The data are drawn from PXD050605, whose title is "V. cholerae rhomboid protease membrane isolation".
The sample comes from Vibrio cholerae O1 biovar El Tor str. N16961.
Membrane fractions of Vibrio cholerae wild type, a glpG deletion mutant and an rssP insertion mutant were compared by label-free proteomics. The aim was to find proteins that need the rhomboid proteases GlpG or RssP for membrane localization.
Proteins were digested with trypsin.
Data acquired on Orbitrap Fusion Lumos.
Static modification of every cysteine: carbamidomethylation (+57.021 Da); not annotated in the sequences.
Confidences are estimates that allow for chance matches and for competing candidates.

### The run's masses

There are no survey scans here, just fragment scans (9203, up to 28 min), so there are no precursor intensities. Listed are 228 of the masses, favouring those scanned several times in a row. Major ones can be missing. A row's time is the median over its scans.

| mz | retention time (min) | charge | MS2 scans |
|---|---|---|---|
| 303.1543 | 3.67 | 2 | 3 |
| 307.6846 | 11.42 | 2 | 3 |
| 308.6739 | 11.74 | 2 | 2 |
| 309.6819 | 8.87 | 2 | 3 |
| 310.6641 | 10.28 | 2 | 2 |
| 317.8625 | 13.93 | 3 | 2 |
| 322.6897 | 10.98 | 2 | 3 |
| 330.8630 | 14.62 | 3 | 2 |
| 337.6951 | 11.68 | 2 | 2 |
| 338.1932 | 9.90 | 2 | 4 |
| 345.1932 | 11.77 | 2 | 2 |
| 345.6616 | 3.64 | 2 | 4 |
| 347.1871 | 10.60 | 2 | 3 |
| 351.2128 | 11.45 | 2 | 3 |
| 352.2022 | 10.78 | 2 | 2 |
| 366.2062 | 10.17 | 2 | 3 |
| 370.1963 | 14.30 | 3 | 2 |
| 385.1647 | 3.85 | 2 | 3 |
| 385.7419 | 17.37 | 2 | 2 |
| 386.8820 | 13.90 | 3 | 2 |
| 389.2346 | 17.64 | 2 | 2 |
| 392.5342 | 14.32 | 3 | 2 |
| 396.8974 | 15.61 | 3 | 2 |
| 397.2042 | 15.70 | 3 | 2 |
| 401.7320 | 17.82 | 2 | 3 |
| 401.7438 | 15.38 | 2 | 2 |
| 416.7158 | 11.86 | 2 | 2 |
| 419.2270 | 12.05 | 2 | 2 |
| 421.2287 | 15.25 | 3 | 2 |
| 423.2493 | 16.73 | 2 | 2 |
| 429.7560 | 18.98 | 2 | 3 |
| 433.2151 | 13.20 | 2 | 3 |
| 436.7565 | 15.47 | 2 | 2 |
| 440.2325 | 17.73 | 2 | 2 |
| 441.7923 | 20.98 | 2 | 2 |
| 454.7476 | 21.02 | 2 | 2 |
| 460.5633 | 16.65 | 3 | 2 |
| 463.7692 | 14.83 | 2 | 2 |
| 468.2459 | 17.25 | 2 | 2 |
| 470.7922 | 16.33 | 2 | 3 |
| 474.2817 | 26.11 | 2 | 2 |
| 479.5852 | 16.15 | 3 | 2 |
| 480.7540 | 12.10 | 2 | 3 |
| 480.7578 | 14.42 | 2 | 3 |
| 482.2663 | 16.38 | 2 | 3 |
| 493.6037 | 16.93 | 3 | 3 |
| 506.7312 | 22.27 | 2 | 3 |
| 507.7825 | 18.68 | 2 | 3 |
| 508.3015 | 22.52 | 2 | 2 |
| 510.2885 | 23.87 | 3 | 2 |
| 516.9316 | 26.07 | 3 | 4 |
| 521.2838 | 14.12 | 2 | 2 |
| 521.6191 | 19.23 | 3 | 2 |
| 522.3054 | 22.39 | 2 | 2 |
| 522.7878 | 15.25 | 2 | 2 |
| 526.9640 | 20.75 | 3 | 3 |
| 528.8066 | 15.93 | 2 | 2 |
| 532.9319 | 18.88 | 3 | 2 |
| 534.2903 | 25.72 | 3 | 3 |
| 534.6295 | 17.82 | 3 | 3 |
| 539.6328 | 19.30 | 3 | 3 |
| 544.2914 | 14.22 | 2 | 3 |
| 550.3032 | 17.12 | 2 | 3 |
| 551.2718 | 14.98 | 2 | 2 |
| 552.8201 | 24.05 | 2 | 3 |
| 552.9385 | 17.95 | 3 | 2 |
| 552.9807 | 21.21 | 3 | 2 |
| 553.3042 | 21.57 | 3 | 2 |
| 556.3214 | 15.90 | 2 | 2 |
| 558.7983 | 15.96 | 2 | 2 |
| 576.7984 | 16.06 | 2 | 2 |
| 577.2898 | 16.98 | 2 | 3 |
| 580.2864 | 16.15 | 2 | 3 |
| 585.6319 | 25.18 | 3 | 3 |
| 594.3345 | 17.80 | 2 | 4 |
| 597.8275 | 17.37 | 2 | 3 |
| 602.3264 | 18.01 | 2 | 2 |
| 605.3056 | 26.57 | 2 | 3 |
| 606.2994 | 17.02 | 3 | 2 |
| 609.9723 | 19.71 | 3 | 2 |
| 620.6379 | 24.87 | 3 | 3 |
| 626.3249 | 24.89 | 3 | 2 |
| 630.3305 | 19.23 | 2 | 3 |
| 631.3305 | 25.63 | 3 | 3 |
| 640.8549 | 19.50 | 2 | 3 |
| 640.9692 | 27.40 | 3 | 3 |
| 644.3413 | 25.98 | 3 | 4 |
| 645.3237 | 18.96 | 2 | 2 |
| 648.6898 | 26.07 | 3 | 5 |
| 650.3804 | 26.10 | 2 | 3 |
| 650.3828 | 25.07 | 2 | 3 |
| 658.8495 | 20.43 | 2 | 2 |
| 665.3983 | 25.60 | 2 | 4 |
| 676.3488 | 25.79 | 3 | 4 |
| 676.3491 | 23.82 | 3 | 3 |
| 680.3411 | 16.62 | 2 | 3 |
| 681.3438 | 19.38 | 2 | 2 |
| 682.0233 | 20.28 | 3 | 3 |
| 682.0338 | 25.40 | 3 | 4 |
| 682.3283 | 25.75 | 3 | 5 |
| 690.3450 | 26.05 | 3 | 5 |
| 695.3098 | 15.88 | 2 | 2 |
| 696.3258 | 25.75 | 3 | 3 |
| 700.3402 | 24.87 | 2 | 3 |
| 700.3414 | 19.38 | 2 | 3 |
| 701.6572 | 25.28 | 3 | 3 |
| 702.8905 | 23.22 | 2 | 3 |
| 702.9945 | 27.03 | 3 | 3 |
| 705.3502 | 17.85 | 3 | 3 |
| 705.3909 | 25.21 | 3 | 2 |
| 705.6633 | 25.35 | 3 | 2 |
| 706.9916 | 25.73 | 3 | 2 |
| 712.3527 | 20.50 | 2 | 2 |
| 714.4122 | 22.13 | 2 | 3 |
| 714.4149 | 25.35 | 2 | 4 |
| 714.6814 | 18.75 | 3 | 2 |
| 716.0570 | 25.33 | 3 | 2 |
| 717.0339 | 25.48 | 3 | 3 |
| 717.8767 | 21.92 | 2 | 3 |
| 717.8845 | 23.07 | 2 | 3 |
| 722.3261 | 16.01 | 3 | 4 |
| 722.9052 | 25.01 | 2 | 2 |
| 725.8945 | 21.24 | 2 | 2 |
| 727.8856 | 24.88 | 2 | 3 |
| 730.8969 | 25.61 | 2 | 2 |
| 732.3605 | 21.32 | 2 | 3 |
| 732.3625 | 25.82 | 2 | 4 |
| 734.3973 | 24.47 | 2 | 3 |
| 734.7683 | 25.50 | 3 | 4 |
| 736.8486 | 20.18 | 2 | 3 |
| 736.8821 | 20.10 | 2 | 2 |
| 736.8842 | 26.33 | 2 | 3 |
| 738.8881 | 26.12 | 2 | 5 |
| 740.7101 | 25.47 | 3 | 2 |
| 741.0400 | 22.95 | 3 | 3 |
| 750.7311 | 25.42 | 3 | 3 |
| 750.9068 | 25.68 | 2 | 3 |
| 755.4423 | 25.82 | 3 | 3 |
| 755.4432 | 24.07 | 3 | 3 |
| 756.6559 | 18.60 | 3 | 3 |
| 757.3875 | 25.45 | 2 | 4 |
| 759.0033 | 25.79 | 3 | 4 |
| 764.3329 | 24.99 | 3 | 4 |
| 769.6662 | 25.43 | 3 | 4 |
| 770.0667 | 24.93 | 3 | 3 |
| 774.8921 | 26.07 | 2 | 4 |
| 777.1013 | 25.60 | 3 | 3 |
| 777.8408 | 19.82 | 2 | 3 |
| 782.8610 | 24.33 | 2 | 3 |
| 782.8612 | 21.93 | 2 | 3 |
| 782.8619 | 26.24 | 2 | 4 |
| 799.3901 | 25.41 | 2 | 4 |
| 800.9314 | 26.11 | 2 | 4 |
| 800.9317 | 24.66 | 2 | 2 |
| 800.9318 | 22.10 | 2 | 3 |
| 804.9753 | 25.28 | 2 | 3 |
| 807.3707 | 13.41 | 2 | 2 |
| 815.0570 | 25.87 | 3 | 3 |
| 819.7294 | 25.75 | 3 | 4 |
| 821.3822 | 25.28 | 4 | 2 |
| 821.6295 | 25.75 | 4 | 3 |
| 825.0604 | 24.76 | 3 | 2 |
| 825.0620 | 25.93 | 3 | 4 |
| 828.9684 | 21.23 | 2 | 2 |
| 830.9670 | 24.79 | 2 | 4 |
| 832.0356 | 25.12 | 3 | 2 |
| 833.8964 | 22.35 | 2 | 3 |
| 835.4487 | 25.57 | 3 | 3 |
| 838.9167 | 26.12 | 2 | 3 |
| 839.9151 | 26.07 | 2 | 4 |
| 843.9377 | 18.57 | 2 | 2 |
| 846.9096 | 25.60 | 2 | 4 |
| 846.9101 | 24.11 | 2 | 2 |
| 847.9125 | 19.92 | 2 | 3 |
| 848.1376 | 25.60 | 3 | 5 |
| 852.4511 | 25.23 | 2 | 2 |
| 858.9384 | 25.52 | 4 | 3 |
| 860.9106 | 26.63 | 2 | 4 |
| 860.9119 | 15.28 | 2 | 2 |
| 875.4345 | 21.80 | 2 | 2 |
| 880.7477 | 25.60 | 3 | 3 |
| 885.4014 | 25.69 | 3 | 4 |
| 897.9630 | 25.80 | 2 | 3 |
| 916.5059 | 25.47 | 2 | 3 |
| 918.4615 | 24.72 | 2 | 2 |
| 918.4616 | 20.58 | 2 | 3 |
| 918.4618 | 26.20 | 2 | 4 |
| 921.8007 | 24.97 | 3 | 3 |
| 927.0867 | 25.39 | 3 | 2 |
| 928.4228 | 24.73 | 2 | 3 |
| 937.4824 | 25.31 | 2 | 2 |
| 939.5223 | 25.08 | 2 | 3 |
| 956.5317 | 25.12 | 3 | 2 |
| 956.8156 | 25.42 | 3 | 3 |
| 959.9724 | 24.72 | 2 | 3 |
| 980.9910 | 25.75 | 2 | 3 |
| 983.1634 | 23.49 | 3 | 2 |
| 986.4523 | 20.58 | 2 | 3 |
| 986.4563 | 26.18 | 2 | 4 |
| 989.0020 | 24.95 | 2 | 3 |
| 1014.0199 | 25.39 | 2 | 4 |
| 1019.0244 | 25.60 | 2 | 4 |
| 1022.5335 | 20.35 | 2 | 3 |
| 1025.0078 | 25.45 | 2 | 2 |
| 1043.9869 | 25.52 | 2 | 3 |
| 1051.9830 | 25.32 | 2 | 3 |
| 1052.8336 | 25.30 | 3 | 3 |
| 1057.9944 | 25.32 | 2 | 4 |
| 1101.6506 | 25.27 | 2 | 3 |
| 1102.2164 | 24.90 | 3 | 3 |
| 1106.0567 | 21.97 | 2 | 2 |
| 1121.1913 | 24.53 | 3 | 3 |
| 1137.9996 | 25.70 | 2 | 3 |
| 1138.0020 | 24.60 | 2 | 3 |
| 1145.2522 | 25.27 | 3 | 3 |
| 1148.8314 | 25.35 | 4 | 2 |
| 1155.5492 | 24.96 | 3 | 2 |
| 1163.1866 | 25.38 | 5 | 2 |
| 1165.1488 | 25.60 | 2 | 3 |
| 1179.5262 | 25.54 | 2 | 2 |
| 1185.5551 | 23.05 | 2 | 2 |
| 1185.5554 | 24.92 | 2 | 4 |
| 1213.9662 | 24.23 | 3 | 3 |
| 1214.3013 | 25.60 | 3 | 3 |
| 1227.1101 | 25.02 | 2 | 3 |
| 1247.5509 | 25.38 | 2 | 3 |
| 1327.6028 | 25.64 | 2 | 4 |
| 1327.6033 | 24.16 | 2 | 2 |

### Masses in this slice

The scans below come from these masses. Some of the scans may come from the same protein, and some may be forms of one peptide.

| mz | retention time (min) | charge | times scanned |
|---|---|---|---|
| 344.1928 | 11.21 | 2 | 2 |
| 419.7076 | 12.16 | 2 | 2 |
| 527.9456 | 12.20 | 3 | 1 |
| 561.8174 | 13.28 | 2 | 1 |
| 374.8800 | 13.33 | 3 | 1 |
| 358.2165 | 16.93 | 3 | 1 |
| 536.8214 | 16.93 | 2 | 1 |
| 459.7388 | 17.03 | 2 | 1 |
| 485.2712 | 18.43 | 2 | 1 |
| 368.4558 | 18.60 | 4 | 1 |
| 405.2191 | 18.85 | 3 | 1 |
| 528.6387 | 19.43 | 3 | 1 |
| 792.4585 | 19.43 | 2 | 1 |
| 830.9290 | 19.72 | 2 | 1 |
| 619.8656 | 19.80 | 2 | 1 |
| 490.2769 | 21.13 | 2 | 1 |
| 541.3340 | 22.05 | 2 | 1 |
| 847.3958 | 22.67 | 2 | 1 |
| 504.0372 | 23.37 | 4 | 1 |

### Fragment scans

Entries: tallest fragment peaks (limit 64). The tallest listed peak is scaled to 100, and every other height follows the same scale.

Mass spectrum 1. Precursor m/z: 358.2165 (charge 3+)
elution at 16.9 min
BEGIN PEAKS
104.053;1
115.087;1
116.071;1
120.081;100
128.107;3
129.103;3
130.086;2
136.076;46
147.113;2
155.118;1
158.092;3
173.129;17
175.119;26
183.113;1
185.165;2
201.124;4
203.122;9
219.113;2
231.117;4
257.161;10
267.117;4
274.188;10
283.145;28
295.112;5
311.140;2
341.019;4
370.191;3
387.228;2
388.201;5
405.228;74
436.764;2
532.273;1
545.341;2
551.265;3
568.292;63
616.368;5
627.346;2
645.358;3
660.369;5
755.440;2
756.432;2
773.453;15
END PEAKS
Peak annotations: y1 at 147.113, y4 at 545.341, y5 at 660.369, y6 at 773.453, y6²⁺ at 387.228, y7²⁺ at 436.764, b2 at 201.124, y1-H2O at 129.103, y1-NH3 at 130.086, y6-H2O at 755.440, y6-NH3 at 756.432, b2-H2O at 183.113, a2 at 173.129
ID: VTVLDRIEK
Confidence: highly likely, 90%
Other candidates: -
From: UDP-glucose 4-epimerase (VC_A0774, Q9KLH0)

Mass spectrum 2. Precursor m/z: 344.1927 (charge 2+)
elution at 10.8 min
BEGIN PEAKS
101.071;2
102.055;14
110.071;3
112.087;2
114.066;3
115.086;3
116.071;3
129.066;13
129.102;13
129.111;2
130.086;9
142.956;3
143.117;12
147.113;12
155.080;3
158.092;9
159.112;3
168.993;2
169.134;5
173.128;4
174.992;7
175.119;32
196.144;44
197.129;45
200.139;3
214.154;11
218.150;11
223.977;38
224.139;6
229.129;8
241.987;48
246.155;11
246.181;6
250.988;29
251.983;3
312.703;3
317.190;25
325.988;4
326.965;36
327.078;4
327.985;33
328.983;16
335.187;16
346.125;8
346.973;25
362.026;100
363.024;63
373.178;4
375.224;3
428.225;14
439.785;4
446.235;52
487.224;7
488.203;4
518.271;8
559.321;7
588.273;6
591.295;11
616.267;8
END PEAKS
Peak annotations: y1 at 175.119, y2 at 246.155, y3 at 317.190, y4 at 446.235, y5 at 559.321, b2 at 129.066, y1-NH3 at 158.092, y2-NH3 at 229.129, y4-H2O at 428.225, b3-H2O at 224.139, a2 at 101.071, a3 at 214.154, p-H2O²⁺ at 335.187, Imm-E at 102.055, Imm-R-NH3 at 112.087
ID: AGLEAAR
Confidence: almost certain, 99%
Other candidates: -
From: Recombinase family protein (EYB64_10295, A0A7Z7YAZ3)

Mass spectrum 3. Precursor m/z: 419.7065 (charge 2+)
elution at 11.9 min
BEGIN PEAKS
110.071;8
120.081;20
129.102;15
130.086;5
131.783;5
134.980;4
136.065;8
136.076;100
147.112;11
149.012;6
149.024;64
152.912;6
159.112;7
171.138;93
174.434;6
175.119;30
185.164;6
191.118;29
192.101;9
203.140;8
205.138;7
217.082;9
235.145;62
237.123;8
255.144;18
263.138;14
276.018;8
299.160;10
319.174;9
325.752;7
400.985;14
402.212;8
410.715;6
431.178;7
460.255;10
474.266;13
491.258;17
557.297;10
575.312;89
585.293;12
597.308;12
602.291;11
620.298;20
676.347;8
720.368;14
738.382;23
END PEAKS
Peak annotations: y1 at 175.119, y3 at 319.174, y5 at 491.258, y6 at 620.298, y5-H2O²⁺ at 237.123, y6-H2O at 602.291, a2 at 191.118, Imm-F at 120.081
ID: AFETASGR
Confidence: highly likely, 95%
Other candidates: -
From: UDP-glucose 4-epimerase (VC_A0774, Q9KLH0)

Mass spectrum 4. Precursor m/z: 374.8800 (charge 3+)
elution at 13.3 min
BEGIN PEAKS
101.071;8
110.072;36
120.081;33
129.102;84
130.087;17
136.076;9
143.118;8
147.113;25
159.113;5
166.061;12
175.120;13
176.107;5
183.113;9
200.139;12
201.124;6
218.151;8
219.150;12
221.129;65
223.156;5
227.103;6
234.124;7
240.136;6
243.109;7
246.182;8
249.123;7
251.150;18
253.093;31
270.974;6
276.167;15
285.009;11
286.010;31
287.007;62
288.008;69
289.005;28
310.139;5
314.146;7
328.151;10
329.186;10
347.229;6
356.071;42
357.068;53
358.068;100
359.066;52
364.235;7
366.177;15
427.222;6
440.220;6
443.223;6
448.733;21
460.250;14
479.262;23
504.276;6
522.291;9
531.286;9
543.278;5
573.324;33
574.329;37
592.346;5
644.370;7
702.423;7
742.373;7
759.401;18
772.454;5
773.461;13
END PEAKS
Peak annotations: y1 at 147.113, y2 at 218.151, y4 at 460.250, y5 at 531.286, y6 at 644.370, y7 at 759.401, y8²⁺ at 448.733, b3 at 364.235, b4 at 479.262, b4²⁺ at 240.136, b5 at 592.346, y1-H2O at 129.102, y1-NH3 at 130.087, y2-H2O at 200.139, y2-NH3 at 201.124, y3-NH3 at 329.186, y4-NH3 at 443.223, y7-NH3 at 742.373, y8-NH3²⁺ at 440.220, int ANQ at 314.146, int IHD at 366.177, Imm-Q at 101.071, Imm-H at 110.072
ID: IIHDLANQAK
Confidence: almost certain, 99%
Other candidates: -
From: HD-GYP domain-containing protein (VC_2340, Q9KPM7)

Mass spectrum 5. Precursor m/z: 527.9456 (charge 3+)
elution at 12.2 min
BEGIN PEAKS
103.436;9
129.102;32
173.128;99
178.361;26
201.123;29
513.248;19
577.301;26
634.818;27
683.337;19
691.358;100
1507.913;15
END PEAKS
Peak annotations: y8²⁺ at 513.248, y9²⁺ at 577.301, y10²⁺ at 634.818, y11²⁺ at 691.358, b2 at 201.123, y1-H2O at 129.102, a2 at 173.128
ID: TVIDKHQVQQEEK
Confidence: highly likely, 90%
Other candidates: -
From: histidine kinase (VC_1085, Q9KT20)

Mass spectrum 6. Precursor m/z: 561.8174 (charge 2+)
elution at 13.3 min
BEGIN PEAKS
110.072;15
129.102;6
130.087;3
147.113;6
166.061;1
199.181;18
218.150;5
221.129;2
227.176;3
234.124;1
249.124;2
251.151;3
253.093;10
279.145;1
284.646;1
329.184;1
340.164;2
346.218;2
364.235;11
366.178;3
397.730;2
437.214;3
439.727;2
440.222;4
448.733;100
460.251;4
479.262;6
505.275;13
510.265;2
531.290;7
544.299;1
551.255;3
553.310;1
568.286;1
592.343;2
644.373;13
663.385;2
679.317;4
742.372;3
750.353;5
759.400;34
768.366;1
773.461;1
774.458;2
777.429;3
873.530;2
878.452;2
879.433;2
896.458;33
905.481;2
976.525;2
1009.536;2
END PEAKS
Same neutral mass as scan 4, in a different charge state and at about the same time. Recurring here: that scan's b5, y1, y2, y4, y5, y6, y7 and y8²⁺.
Peak annotations: y1 at 147.113, y2 at 218.150, y4 at 460.251, y5 at 531.290, y6 at 644.373, y7 at 759.400, y8 at 896.458, y8²⁺ at 448.733, y9 at 1009.536, y9²⁺ at 505.275, b2 at 227.176, b3 at 364.235, b4 at 479.262, b5 at 592.343, b6 at 663.385, b7 at 777.429, b8 at 905.481, b9 at 976.525, y1-H2O at 129.102, y1-NH3 at 130.087, y3-NH3 at 329.184, y7-NH3 at 742.372, y8-H2O at 878.452, y8-NH3 at 879.433, y8-H2O²⁺ at 439.727, y8-NH3²⁺ at 440.222, a2 at 199.181, p-NH3²⁺ at 553.310, int IH at 251.151, int HD at 253.093, int IHD at 366.178, int HDLA at 437.214, Imm-H at 110.072
ID: IIHDLANQAK
Confidence: almost certain, 99%
Other candidates: -
From: HD-GYP domain-containing protein (VC_2340, Q9KPM7)

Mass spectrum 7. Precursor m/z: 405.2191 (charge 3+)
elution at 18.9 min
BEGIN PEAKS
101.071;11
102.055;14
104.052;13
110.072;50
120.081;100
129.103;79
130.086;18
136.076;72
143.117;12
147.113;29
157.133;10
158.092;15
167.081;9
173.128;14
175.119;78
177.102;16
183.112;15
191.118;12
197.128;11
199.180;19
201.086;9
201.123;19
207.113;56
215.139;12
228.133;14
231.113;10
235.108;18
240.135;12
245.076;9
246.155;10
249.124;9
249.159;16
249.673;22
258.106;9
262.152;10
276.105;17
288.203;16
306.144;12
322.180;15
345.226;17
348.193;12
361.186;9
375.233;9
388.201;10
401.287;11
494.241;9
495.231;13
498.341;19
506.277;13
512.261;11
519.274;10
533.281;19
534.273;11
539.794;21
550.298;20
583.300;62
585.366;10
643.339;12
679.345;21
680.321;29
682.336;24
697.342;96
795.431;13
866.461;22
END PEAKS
Peak annotations: y1 at 147.113, y4 at 519.274, y5 at 682.336, y6 at 795.431, y7 at 866.461, b2 at 201.123, b3 at 348.193, b9²⁺ at 534.273, y1-H2O at 129.103, y1-NH3 at 130.086, b2-H2O at 183.112, a2 at 173.128, int SFA at 306.144, Imm-E at 102.055, Imm-F at 120.081, Imm-Y at 136.076
ID: ISFALYDEKK
Confidence: almost certain, 99%
Other candidates: -
From: HD-GYP domain-containing protein (VC_2340, Q9KPM7)

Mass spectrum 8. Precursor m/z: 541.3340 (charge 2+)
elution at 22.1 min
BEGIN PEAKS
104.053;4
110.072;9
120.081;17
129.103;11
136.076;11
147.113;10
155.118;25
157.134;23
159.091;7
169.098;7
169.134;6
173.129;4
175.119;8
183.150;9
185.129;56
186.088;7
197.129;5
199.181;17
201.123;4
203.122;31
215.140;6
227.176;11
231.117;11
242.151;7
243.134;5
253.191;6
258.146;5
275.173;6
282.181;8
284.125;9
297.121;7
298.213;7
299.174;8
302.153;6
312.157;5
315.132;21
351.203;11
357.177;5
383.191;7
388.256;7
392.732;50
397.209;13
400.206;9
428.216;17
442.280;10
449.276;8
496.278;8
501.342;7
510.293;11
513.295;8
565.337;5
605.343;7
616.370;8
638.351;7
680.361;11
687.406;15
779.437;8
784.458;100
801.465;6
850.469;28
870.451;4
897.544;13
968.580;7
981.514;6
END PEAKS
Peak annotations: y1 at 147.113, y2 at 275.173, y3 at 388.256, y4 at 501.342, y5 at 616.370, y6 at 687.406, y7 at 784.458, y7²⁺ at 392.732, y8 at 897.544, y8²⁺ at 449.276, y9 at 968.580, b2 at 185.129, b3 at 298.213, y1-H2O at 129.103, y2-NH3 at 258.146, a2 at 157.134, int PA at 169.098, int LL-CO at 199.181, int LL at 227.176, int LQ at 242.151, int ALP at 282.181, int PAD at 284.125, int LPAD at 397.209, int PADLL at 510.293, int PADLLQ at 638.351
ID: LALPADLLQK
Confidence: almost certain, 99%
Other candidates: -
From: HD-GYP domain-containing protein (VC_2340, Q9KPM7)

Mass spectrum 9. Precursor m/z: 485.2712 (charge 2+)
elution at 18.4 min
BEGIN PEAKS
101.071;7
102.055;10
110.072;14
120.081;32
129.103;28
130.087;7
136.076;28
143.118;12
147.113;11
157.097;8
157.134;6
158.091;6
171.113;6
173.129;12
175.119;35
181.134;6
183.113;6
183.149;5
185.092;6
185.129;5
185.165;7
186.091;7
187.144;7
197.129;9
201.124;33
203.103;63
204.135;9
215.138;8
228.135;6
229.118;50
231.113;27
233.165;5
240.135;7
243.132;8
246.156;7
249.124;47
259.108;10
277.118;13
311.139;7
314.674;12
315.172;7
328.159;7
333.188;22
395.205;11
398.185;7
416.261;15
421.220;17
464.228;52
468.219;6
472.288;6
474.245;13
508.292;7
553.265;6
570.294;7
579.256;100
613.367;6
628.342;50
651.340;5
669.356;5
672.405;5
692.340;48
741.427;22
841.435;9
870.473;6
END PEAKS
Peak annotations: y1 at 175.119, y3 at 416.261, y5 at 628.342, y5²⁺ at 314.674, y6 at 741.427, y7 at 870.473, b2 at 229.118, y1-NH3 at 158.091, a2 at 201.124, Imm-Q at 101.071, Imm-E at 102.055
ID: VELPDIQR
Confidence: almost certain, 99%
Other candidates: -
From: HD-GYP domain-containing protein (VC_2340, Q9KPM7)
Probably mixed in: EFIDMSAR [z=2] - y2 at 246.156, b2 at 277.118, y3 at 333.188, y4 at 464.228, y5 at 579.256, y6 at 692.340

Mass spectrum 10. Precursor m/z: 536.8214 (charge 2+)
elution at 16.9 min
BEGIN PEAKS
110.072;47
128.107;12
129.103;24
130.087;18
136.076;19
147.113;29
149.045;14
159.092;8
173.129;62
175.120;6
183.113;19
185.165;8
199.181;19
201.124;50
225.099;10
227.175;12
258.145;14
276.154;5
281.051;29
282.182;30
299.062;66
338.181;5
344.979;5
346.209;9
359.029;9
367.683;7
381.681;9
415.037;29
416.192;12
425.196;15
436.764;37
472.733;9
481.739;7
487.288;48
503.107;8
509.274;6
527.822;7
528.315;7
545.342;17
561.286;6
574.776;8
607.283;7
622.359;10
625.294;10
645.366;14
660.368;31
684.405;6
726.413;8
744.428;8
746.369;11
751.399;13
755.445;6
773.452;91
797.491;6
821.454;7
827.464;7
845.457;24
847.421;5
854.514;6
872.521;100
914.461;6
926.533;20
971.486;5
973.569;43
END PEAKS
Same neutral mass as scan 1, in a different charge state and at about the same time. Recurring here: that scan's b2, y1, y4, y5, y6 and y7²⁺.
Peak annotations: y1 at 147.113, y2 at 276.154, y4 at 545.342, y5 at 660.368, y6 at 773.452, y7 at 872.521, y7²⁺ at 436.764, y8 at 973.569, y8²⁺ at 487.288, b2 at 201.124, b6 at 684.405, b7 at 797.491, b8 at 926.533, y1-H2O at 129.103, y1-NH3 at 130.087, y2-H2O at 258.145, y6-H2O at 755.445, y7-H2O at 854.514, b2-H2O at 183.113, b3-H2O at 282.182, a2 at 173.129, p-H2O²⁺ at 527.822
ID: VTVLDRIEK
Confidence: almost certain, 99%
Other candidates: -
From: UDP-glucose 4-epimerase (VC_A0774, Q9KLH0)

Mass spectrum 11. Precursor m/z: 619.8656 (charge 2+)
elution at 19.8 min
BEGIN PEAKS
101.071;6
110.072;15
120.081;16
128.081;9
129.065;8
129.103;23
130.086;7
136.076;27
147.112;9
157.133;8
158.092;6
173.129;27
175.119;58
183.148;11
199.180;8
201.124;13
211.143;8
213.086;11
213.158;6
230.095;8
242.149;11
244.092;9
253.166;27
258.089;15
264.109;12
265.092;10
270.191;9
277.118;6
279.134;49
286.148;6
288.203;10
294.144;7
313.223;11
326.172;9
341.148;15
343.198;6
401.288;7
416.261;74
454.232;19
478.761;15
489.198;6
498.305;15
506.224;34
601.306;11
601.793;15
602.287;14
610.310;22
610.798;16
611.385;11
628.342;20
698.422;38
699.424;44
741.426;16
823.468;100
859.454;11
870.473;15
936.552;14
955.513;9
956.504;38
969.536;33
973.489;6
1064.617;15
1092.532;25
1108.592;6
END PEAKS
Compared with scan 9, the neutral mass is about 269.19 Da heavier. Shared peaks include that scan's y1, y3, y5, y6 and y7. Moved by the same mass: scan 9's b2 to 498.305 (b4 here).
Peak annotations: y1 at 175.119, y3 at 416.261, y5 at 628.342, y6 at 741.426, y7 at 870.473, y8 at 969.536, b2 at 270.191, b4 at 498.305, b5 at 611.385, b7 at 823.468, b8 at 936.552, b9 at 1064.617, y1-NH3 at 158.092, y2-NH3 at 286.148, b2-NH3 at 253.166, int LPD at 326.172, int PDIQ at 454.232, Imm-Q at 101.071
ID: IRVELPDIQR
Confidence: almost certain, 99%
Other candidates: -
From: HD-GYP domain-containing protein (VC_2340, Q9KPM7)

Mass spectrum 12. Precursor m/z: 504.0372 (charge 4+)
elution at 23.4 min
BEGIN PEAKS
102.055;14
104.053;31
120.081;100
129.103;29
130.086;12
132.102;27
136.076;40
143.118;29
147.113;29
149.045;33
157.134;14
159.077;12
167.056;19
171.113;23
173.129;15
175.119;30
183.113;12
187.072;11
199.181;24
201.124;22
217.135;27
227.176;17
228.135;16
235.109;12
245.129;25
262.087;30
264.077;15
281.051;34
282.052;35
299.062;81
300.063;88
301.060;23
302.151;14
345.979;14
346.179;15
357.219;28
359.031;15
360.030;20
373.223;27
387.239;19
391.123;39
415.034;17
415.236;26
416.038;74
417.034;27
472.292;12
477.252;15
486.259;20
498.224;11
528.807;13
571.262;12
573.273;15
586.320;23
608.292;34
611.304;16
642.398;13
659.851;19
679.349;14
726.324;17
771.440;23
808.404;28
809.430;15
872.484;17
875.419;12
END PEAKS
Peak annotations: y1 at 147.113, y6 at 771.440, y7 at 872.484, y9²⁺ at 528.807, y10²⁺ at 586.320, y11²⁺ at 659.851, b2 at 227.176, y1-H2O at 129.103, y1-NH3 at 130.086, a2 at 199.181, Imm-F at 120.081, Imm-Y at 136.076
ID: IIAVANIFDALTAHRPYK
Confidence: highly likely, 90%
Other candidates: -
From: HD-GYP domain-containing protein (VC_2340, Q9KPM7)

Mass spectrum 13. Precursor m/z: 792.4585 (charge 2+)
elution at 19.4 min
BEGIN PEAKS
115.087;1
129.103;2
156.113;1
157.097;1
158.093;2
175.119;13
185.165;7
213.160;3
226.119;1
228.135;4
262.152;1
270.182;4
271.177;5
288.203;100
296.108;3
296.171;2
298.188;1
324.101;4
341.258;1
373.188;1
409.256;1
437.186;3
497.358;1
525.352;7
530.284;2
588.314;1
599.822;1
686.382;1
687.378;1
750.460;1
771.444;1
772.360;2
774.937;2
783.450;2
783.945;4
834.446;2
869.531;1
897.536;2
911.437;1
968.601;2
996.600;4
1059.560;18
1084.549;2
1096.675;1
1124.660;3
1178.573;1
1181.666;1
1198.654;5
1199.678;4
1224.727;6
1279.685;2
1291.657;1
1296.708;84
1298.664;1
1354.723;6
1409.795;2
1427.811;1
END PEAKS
Peak annotations: y1 at 175.119, y2 at 288.203, y5 at 588.314, y6 at 687.378, y7 at 834.446, y9 at 1059.560, y9²⁺ at 530.284, y12²⁺ at 686.382, b2 at 213.160, b3 at 270.182, b5 at 525.352, b7 at 750.460, b8 at 897.536, b9 at 996.600, b10 at 1124.660, b12 at 1296.708, b13 at 1409.795, y1-NH3 at 158.093, y2-NH3 at 271.177, y10-NH3²⁺ at 599.822, y12-NH3 at 1354.723, b12-NH3 at 1279.685, a2 at 185.165, a5 at 497.358, a9 at 968.601, p-H2O²⁺ at 783.450, p-NH3²⁺ at 783.945, int GV-CO at 129.103, int GV at 157.097, int PQ at 226.119, int VQ at 228.135, int PQF at 373.188
ID: VIGVRPQFVQGDIR
Confidence: highly likely, 90%
Other candidates: -
From: UDP-glucose 4-epimerase (VC_A0774, Q9KLH0)

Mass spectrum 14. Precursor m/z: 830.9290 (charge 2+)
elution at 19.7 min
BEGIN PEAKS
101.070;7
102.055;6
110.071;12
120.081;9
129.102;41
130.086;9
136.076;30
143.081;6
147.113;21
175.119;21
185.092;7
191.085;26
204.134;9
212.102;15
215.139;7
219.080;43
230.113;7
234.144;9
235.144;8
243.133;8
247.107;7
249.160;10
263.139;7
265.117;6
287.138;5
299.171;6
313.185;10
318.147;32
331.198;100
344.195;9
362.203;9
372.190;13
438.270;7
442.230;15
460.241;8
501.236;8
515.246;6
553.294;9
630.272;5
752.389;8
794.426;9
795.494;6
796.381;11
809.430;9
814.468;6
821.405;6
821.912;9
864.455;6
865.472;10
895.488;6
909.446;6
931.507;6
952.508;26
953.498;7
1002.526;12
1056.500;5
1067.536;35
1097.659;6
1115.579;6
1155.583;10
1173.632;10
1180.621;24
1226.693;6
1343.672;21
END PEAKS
Peak annotations: y1 at 147.113, y2 at 204.134, y4 at 362.203, y7 at 752.389, y8 at 865.472, y9 at 1002.526, b8 at 796.381, b9 at 909.446, y1-NH3 at 130.086, y4-H2O at 344.195, a2 at 129.102, p-H2O²⁺ at 821.912, Imm-H at 110.071, Imm-Y at 136.076
ID: VGTCAGLHIYNLGTGK
Confidence: highly likely, 90%
Other candidates: -
From: UDP-glucose 4-epimerase (VC_A0774, Q9KLH0)

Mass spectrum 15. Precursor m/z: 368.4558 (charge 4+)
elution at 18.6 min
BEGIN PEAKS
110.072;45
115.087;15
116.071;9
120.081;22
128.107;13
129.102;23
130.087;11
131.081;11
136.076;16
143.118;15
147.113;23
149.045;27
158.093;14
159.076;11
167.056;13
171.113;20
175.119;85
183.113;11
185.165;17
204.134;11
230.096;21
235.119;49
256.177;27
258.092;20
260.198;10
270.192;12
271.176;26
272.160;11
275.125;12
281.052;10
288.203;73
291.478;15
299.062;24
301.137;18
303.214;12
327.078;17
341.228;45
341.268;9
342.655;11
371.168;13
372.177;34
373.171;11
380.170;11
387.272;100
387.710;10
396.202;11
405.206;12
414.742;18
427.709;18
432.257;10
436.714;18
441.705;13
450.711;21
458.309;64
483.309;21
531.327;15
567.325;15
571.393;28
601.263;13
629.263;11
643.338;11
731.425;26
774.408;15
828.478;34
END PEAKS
Peak annotations: y1 at 175.119, y2 at 288.203, y3 at 387.272, y4 at 458.309, y5 at 571.393, y6 at 731.425, y7 at 828.478, y7²⁺ at 414.742, b2 at 171.113, b3 at 272.160, b6 at 643.338, b8²⁺ at 450.711, y1-NH3 at 158.093, y2-H2O at 270.192, y2-NH3 at 271.176, b8-H2O²⁺ at 441.705, a2 at 143.118, int GT-CO at 131.081, int GT at 159.076, int PC-CO at 230.096, int PH at 235.119, int PC at 258.092, int HH at 275.125, int PHH at 372.177, int PHHPC at 629.263, Imm-H at 110.072
ID: LGTPHHPCLAVLR
Confidence: almost certain, 99%
Other candidates: -
From: HD-GYP domain-containing protein (VC_2340, Q9KPM7)

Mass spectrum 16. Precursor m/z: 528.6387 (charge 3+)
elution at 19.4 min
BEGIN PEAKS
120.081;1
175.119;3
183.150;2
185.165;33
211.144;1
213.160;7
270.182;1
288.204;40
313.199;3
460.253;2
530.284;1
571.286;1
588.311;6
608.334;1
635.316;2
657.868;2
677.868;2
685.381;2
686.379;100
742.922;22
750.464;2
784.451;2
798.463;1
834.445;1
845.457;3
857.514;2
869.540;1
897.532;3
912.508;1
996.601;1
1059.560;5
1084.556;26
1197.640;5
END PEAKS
The same neutral mass as scan 13, at another charge and at about the same time. Shared peaks include scan 13's b9, y1, y2, y5, y7, y9, y9²⁺ and y12²⁺.
Peak annotations: y1 at 175.119, y2 at 288.204, y4 at 460.253, y5 at 588.311, y7 at 834.445, y9 at 1059.560, y9²⁺ at 530.284, y10²⁺ at 608.334, y11²⁺ at 657.868, y12²⁺ at 686.379, y13²⁺ at 742.922, b2 at 213.160, b3 at 270.182, b7 at 750.464, b8 at 897.532, b9 at 996.601, y5-NH3 at 571.286, y12-NH3²⁺ at 677.868, a2 at 185.165, a8 at 869.540, int GVR at 313.199, Imm-F at 120.081
ID: VIGVRPQFVQGDIR
Confidence: almost certain, 99%
Other candidates: -
From: UDP-glucose 4-epimerase (VC_A0774, Q9KLH0)

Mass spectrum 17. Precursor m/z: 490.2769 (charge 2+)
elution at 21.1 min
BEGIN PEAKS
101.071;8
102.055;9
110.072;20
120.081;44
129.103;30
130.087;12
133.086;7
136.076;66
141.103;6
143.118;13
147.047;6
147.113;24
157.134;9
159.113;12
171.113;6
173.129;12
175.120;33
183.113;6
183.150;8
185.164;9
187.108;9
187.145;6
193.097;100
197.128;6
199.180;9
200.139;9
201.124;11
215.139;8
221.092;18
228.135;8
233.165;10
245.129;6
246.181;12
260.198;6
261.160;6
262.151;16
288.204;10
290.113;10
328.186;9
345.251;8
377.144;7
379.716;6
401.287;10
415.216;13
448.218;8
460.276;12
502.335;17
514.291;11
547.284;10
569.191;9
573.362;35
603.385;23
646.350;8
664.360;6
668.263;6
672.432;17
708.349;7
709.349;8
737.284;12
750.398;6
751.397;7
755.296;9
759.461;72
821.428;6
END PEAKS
Peak annotations: y1 at 147.113, y2 at 246.181, y3 at 345.251, y4 at 460.276, y5 at 573.362, y6 at 672.432, y7 at 759.461, b2 at 221.092, y1-H2O at 129.103, y1-NH3 at 130.087, b3-H2O at 290.113, a2 at 193.097, int SV-CO at 159.113, int SV at 187.108, int VLD at 328.186, int SVLD at 415.216, Imm-Y at 136.076
ID: GYSVLDVVK
Confidence: almost certain, 99%
Other candidates: -
From: UDP-glucose 4-epimerase (VC_A0774, Q9KLH0)

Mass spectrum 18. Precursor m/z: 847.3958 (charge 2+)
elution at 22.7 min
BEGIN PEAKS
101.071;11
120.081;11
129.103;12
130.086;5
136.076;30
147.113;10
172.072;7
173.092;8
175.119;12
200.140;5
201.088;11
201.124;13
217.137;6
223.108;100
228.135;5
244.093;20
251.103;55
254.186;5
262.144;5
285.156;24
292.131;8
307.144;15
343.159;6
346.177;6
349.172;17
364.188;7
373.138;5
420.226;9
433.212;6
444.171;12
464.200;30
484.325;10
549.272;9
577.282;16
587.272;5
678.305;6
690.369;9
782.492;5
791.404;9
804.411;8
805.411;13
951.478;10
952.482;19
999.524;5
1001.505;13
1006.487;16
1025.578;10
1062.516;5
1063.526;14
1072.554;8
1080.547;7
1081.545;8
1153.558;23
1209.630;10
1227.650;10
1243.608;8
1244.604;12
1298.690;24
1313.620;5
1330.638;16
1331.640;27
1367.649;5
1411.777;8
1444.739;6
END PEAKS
Peak annotations: y1 at 147.113, y9 at 1001.505, y11 at 1244.604, y1-H2O at 129.103, y1-NH3 at 130.086, Imm-Q at 101.071, Imm-F at 120.081
ID: (+42.01)-M(+15.99)FLDQVNQIGDMPK
Confidence: less likely, 25%
Other candidates: NAVDSM(+15.99)GNVVAESNAAK with an M+1 precursor [less likely, 15%]
From: Uncharacterized protein (ERS013165_00429, A0A655P509), if the peptide is right
Probably mixed in: SYISYQFNLLDSDK [z=2] - b2 at 251.103, y3 at 349.172, b3 at 364.188, y4 at 464.200, y5 at 577.282, y6 at 690.369, y7 at 804.411, y8 at 951.478

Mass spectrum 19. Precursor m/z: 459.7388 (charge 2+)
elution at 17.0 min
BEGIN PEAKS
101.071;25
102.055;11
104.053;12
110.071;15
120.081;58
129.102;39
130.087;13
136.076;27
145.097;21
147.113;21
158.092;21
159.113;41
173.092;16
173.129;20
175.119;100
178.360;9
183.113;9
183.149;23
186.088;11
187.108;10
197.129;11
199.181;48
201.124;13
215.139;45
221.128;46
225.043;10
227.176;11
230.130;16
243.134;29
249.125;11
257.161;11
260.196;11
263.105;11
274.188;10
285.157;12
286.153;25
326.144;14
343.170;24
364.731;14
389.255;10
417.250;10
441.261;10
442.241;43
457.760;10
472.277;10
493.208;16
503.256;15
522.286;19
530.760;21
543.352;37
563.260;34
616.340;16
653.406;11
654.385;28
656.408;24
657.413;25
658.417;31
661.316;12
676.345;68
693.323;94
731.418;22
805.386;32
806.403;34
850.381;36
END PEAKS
Peak annotations: y1 at 175.119, y2 at 274.188, y4 at 563.260, y5 at 676.345, y6 at 805.386, b2 at 243.134, y1-NH3 at 158.092, y2-NH3 at 257.161, a2 at 215.139, Imm-E at 102.055
ID: LELCEVR
Confidence: almost certain, 99%
Other candidates: -
From: histidine kinase (VC_1085, Q9KT20)

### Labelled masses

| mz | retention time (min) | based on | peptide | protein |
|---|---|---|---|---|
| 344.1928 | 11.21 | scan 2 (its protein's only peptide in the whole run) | AGLEAAR | Recombinase family protein (A0A7Z7YAZ3) (rests on one peptide) |
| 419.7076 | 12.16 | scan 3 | AFETASGR | UDP-glucose 4-epimerase (Q9KLH0) |
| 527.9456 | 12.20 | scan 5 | TVIDKHQVQQEEK | histidine kinase (Q9KT20) |
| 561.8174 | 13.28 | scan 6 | IIHDLANQAK | HD-GYP domain-containing protein (Q9KPM7) |
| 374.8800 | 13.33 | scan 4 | IIHDLANQAK | HD-GYP domain-containing protein (Q9KPM7) |
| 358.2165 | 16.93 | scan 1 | VTVLDRIEK | UDP-glucose 4-epimerase (Q9KLH0) |
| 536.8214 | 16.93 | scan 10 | VTVLDRIEK | UDP-glucose 4-epimerase (Q9KLH0) |
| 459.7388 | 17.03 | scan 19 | LELCEVR | histidine kinase (Q9KT20) |
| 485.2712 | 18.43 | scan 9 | VELPDIQR | HD-GYP domain-containing protein (Q9KPM7) |
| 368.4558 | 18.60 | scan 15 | LGTPHHPCLAVLR | HD-GYP domain-containing protein (Q9KPM7) |
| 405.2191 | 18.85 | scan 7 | ISFALYDEKK | HD-GYP domain-containing protein (Q9KPM7) |
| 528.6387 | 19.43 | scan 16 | VIGVRPQFVQGDIR | UDP-glucose 4-epimerase (Q9KLH0) |
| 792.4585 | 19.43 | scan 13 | VIGVRPQFVQGDIR | UDP-glucose 4-epimerase (Q9KLH0) |
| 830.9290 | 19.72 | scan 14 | VGTCAGLHIYNLGTGK | UDP-glucose 4-epimerase (Q9KLH0) |
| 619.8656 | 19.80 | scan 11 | IRVELPDIQR | HD-GYP domain-containing protein (Q9KPM7) |
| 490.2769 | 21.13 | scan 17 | GYSVLDVVK | UDP-glucose 4-epimerase (Q9KLH0) |
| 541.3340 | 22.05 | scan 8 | LALPADLLQK | HD-GYP domain-containing protein (Q9KPM7) |
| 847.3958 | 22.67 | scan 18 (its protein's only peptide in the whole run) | (+42.01)-M(+15.99)FLDQVNQIGDMPK (only a guess) | Uncharacterized protein (A0A655P509), if the peptide is right (rests on one peptide) |
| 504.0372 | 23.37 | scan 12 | IIAVANIFDALTAHRPYK | HD-GYP domain-containing protein (Q9KPM7) |

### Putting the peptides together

- Scans 1, 3, 10, 13, 14, 16 and 17: 5 peptides of UDP-glucose 4-epimerase (VC_A0774, Q9KLH0). These scans cover residues 38-60 and 249-281 of its 338 residues.
- Scans 4, 6, 7, 8, 9, 11, 12 and 15: 7 peptides of HD-GYP domain-containing protein (VC_2340, Q9KPM7). These scans cover residues 30-49, 89-98, 231-240, 270-282 and 312-329 of its 384 residues.
- Scans 5 and 19: 2 peptides of histidine kinase (VC_1085, Q9KT20). These scans cover residues 173-185 and 342-348 of its 434 residues.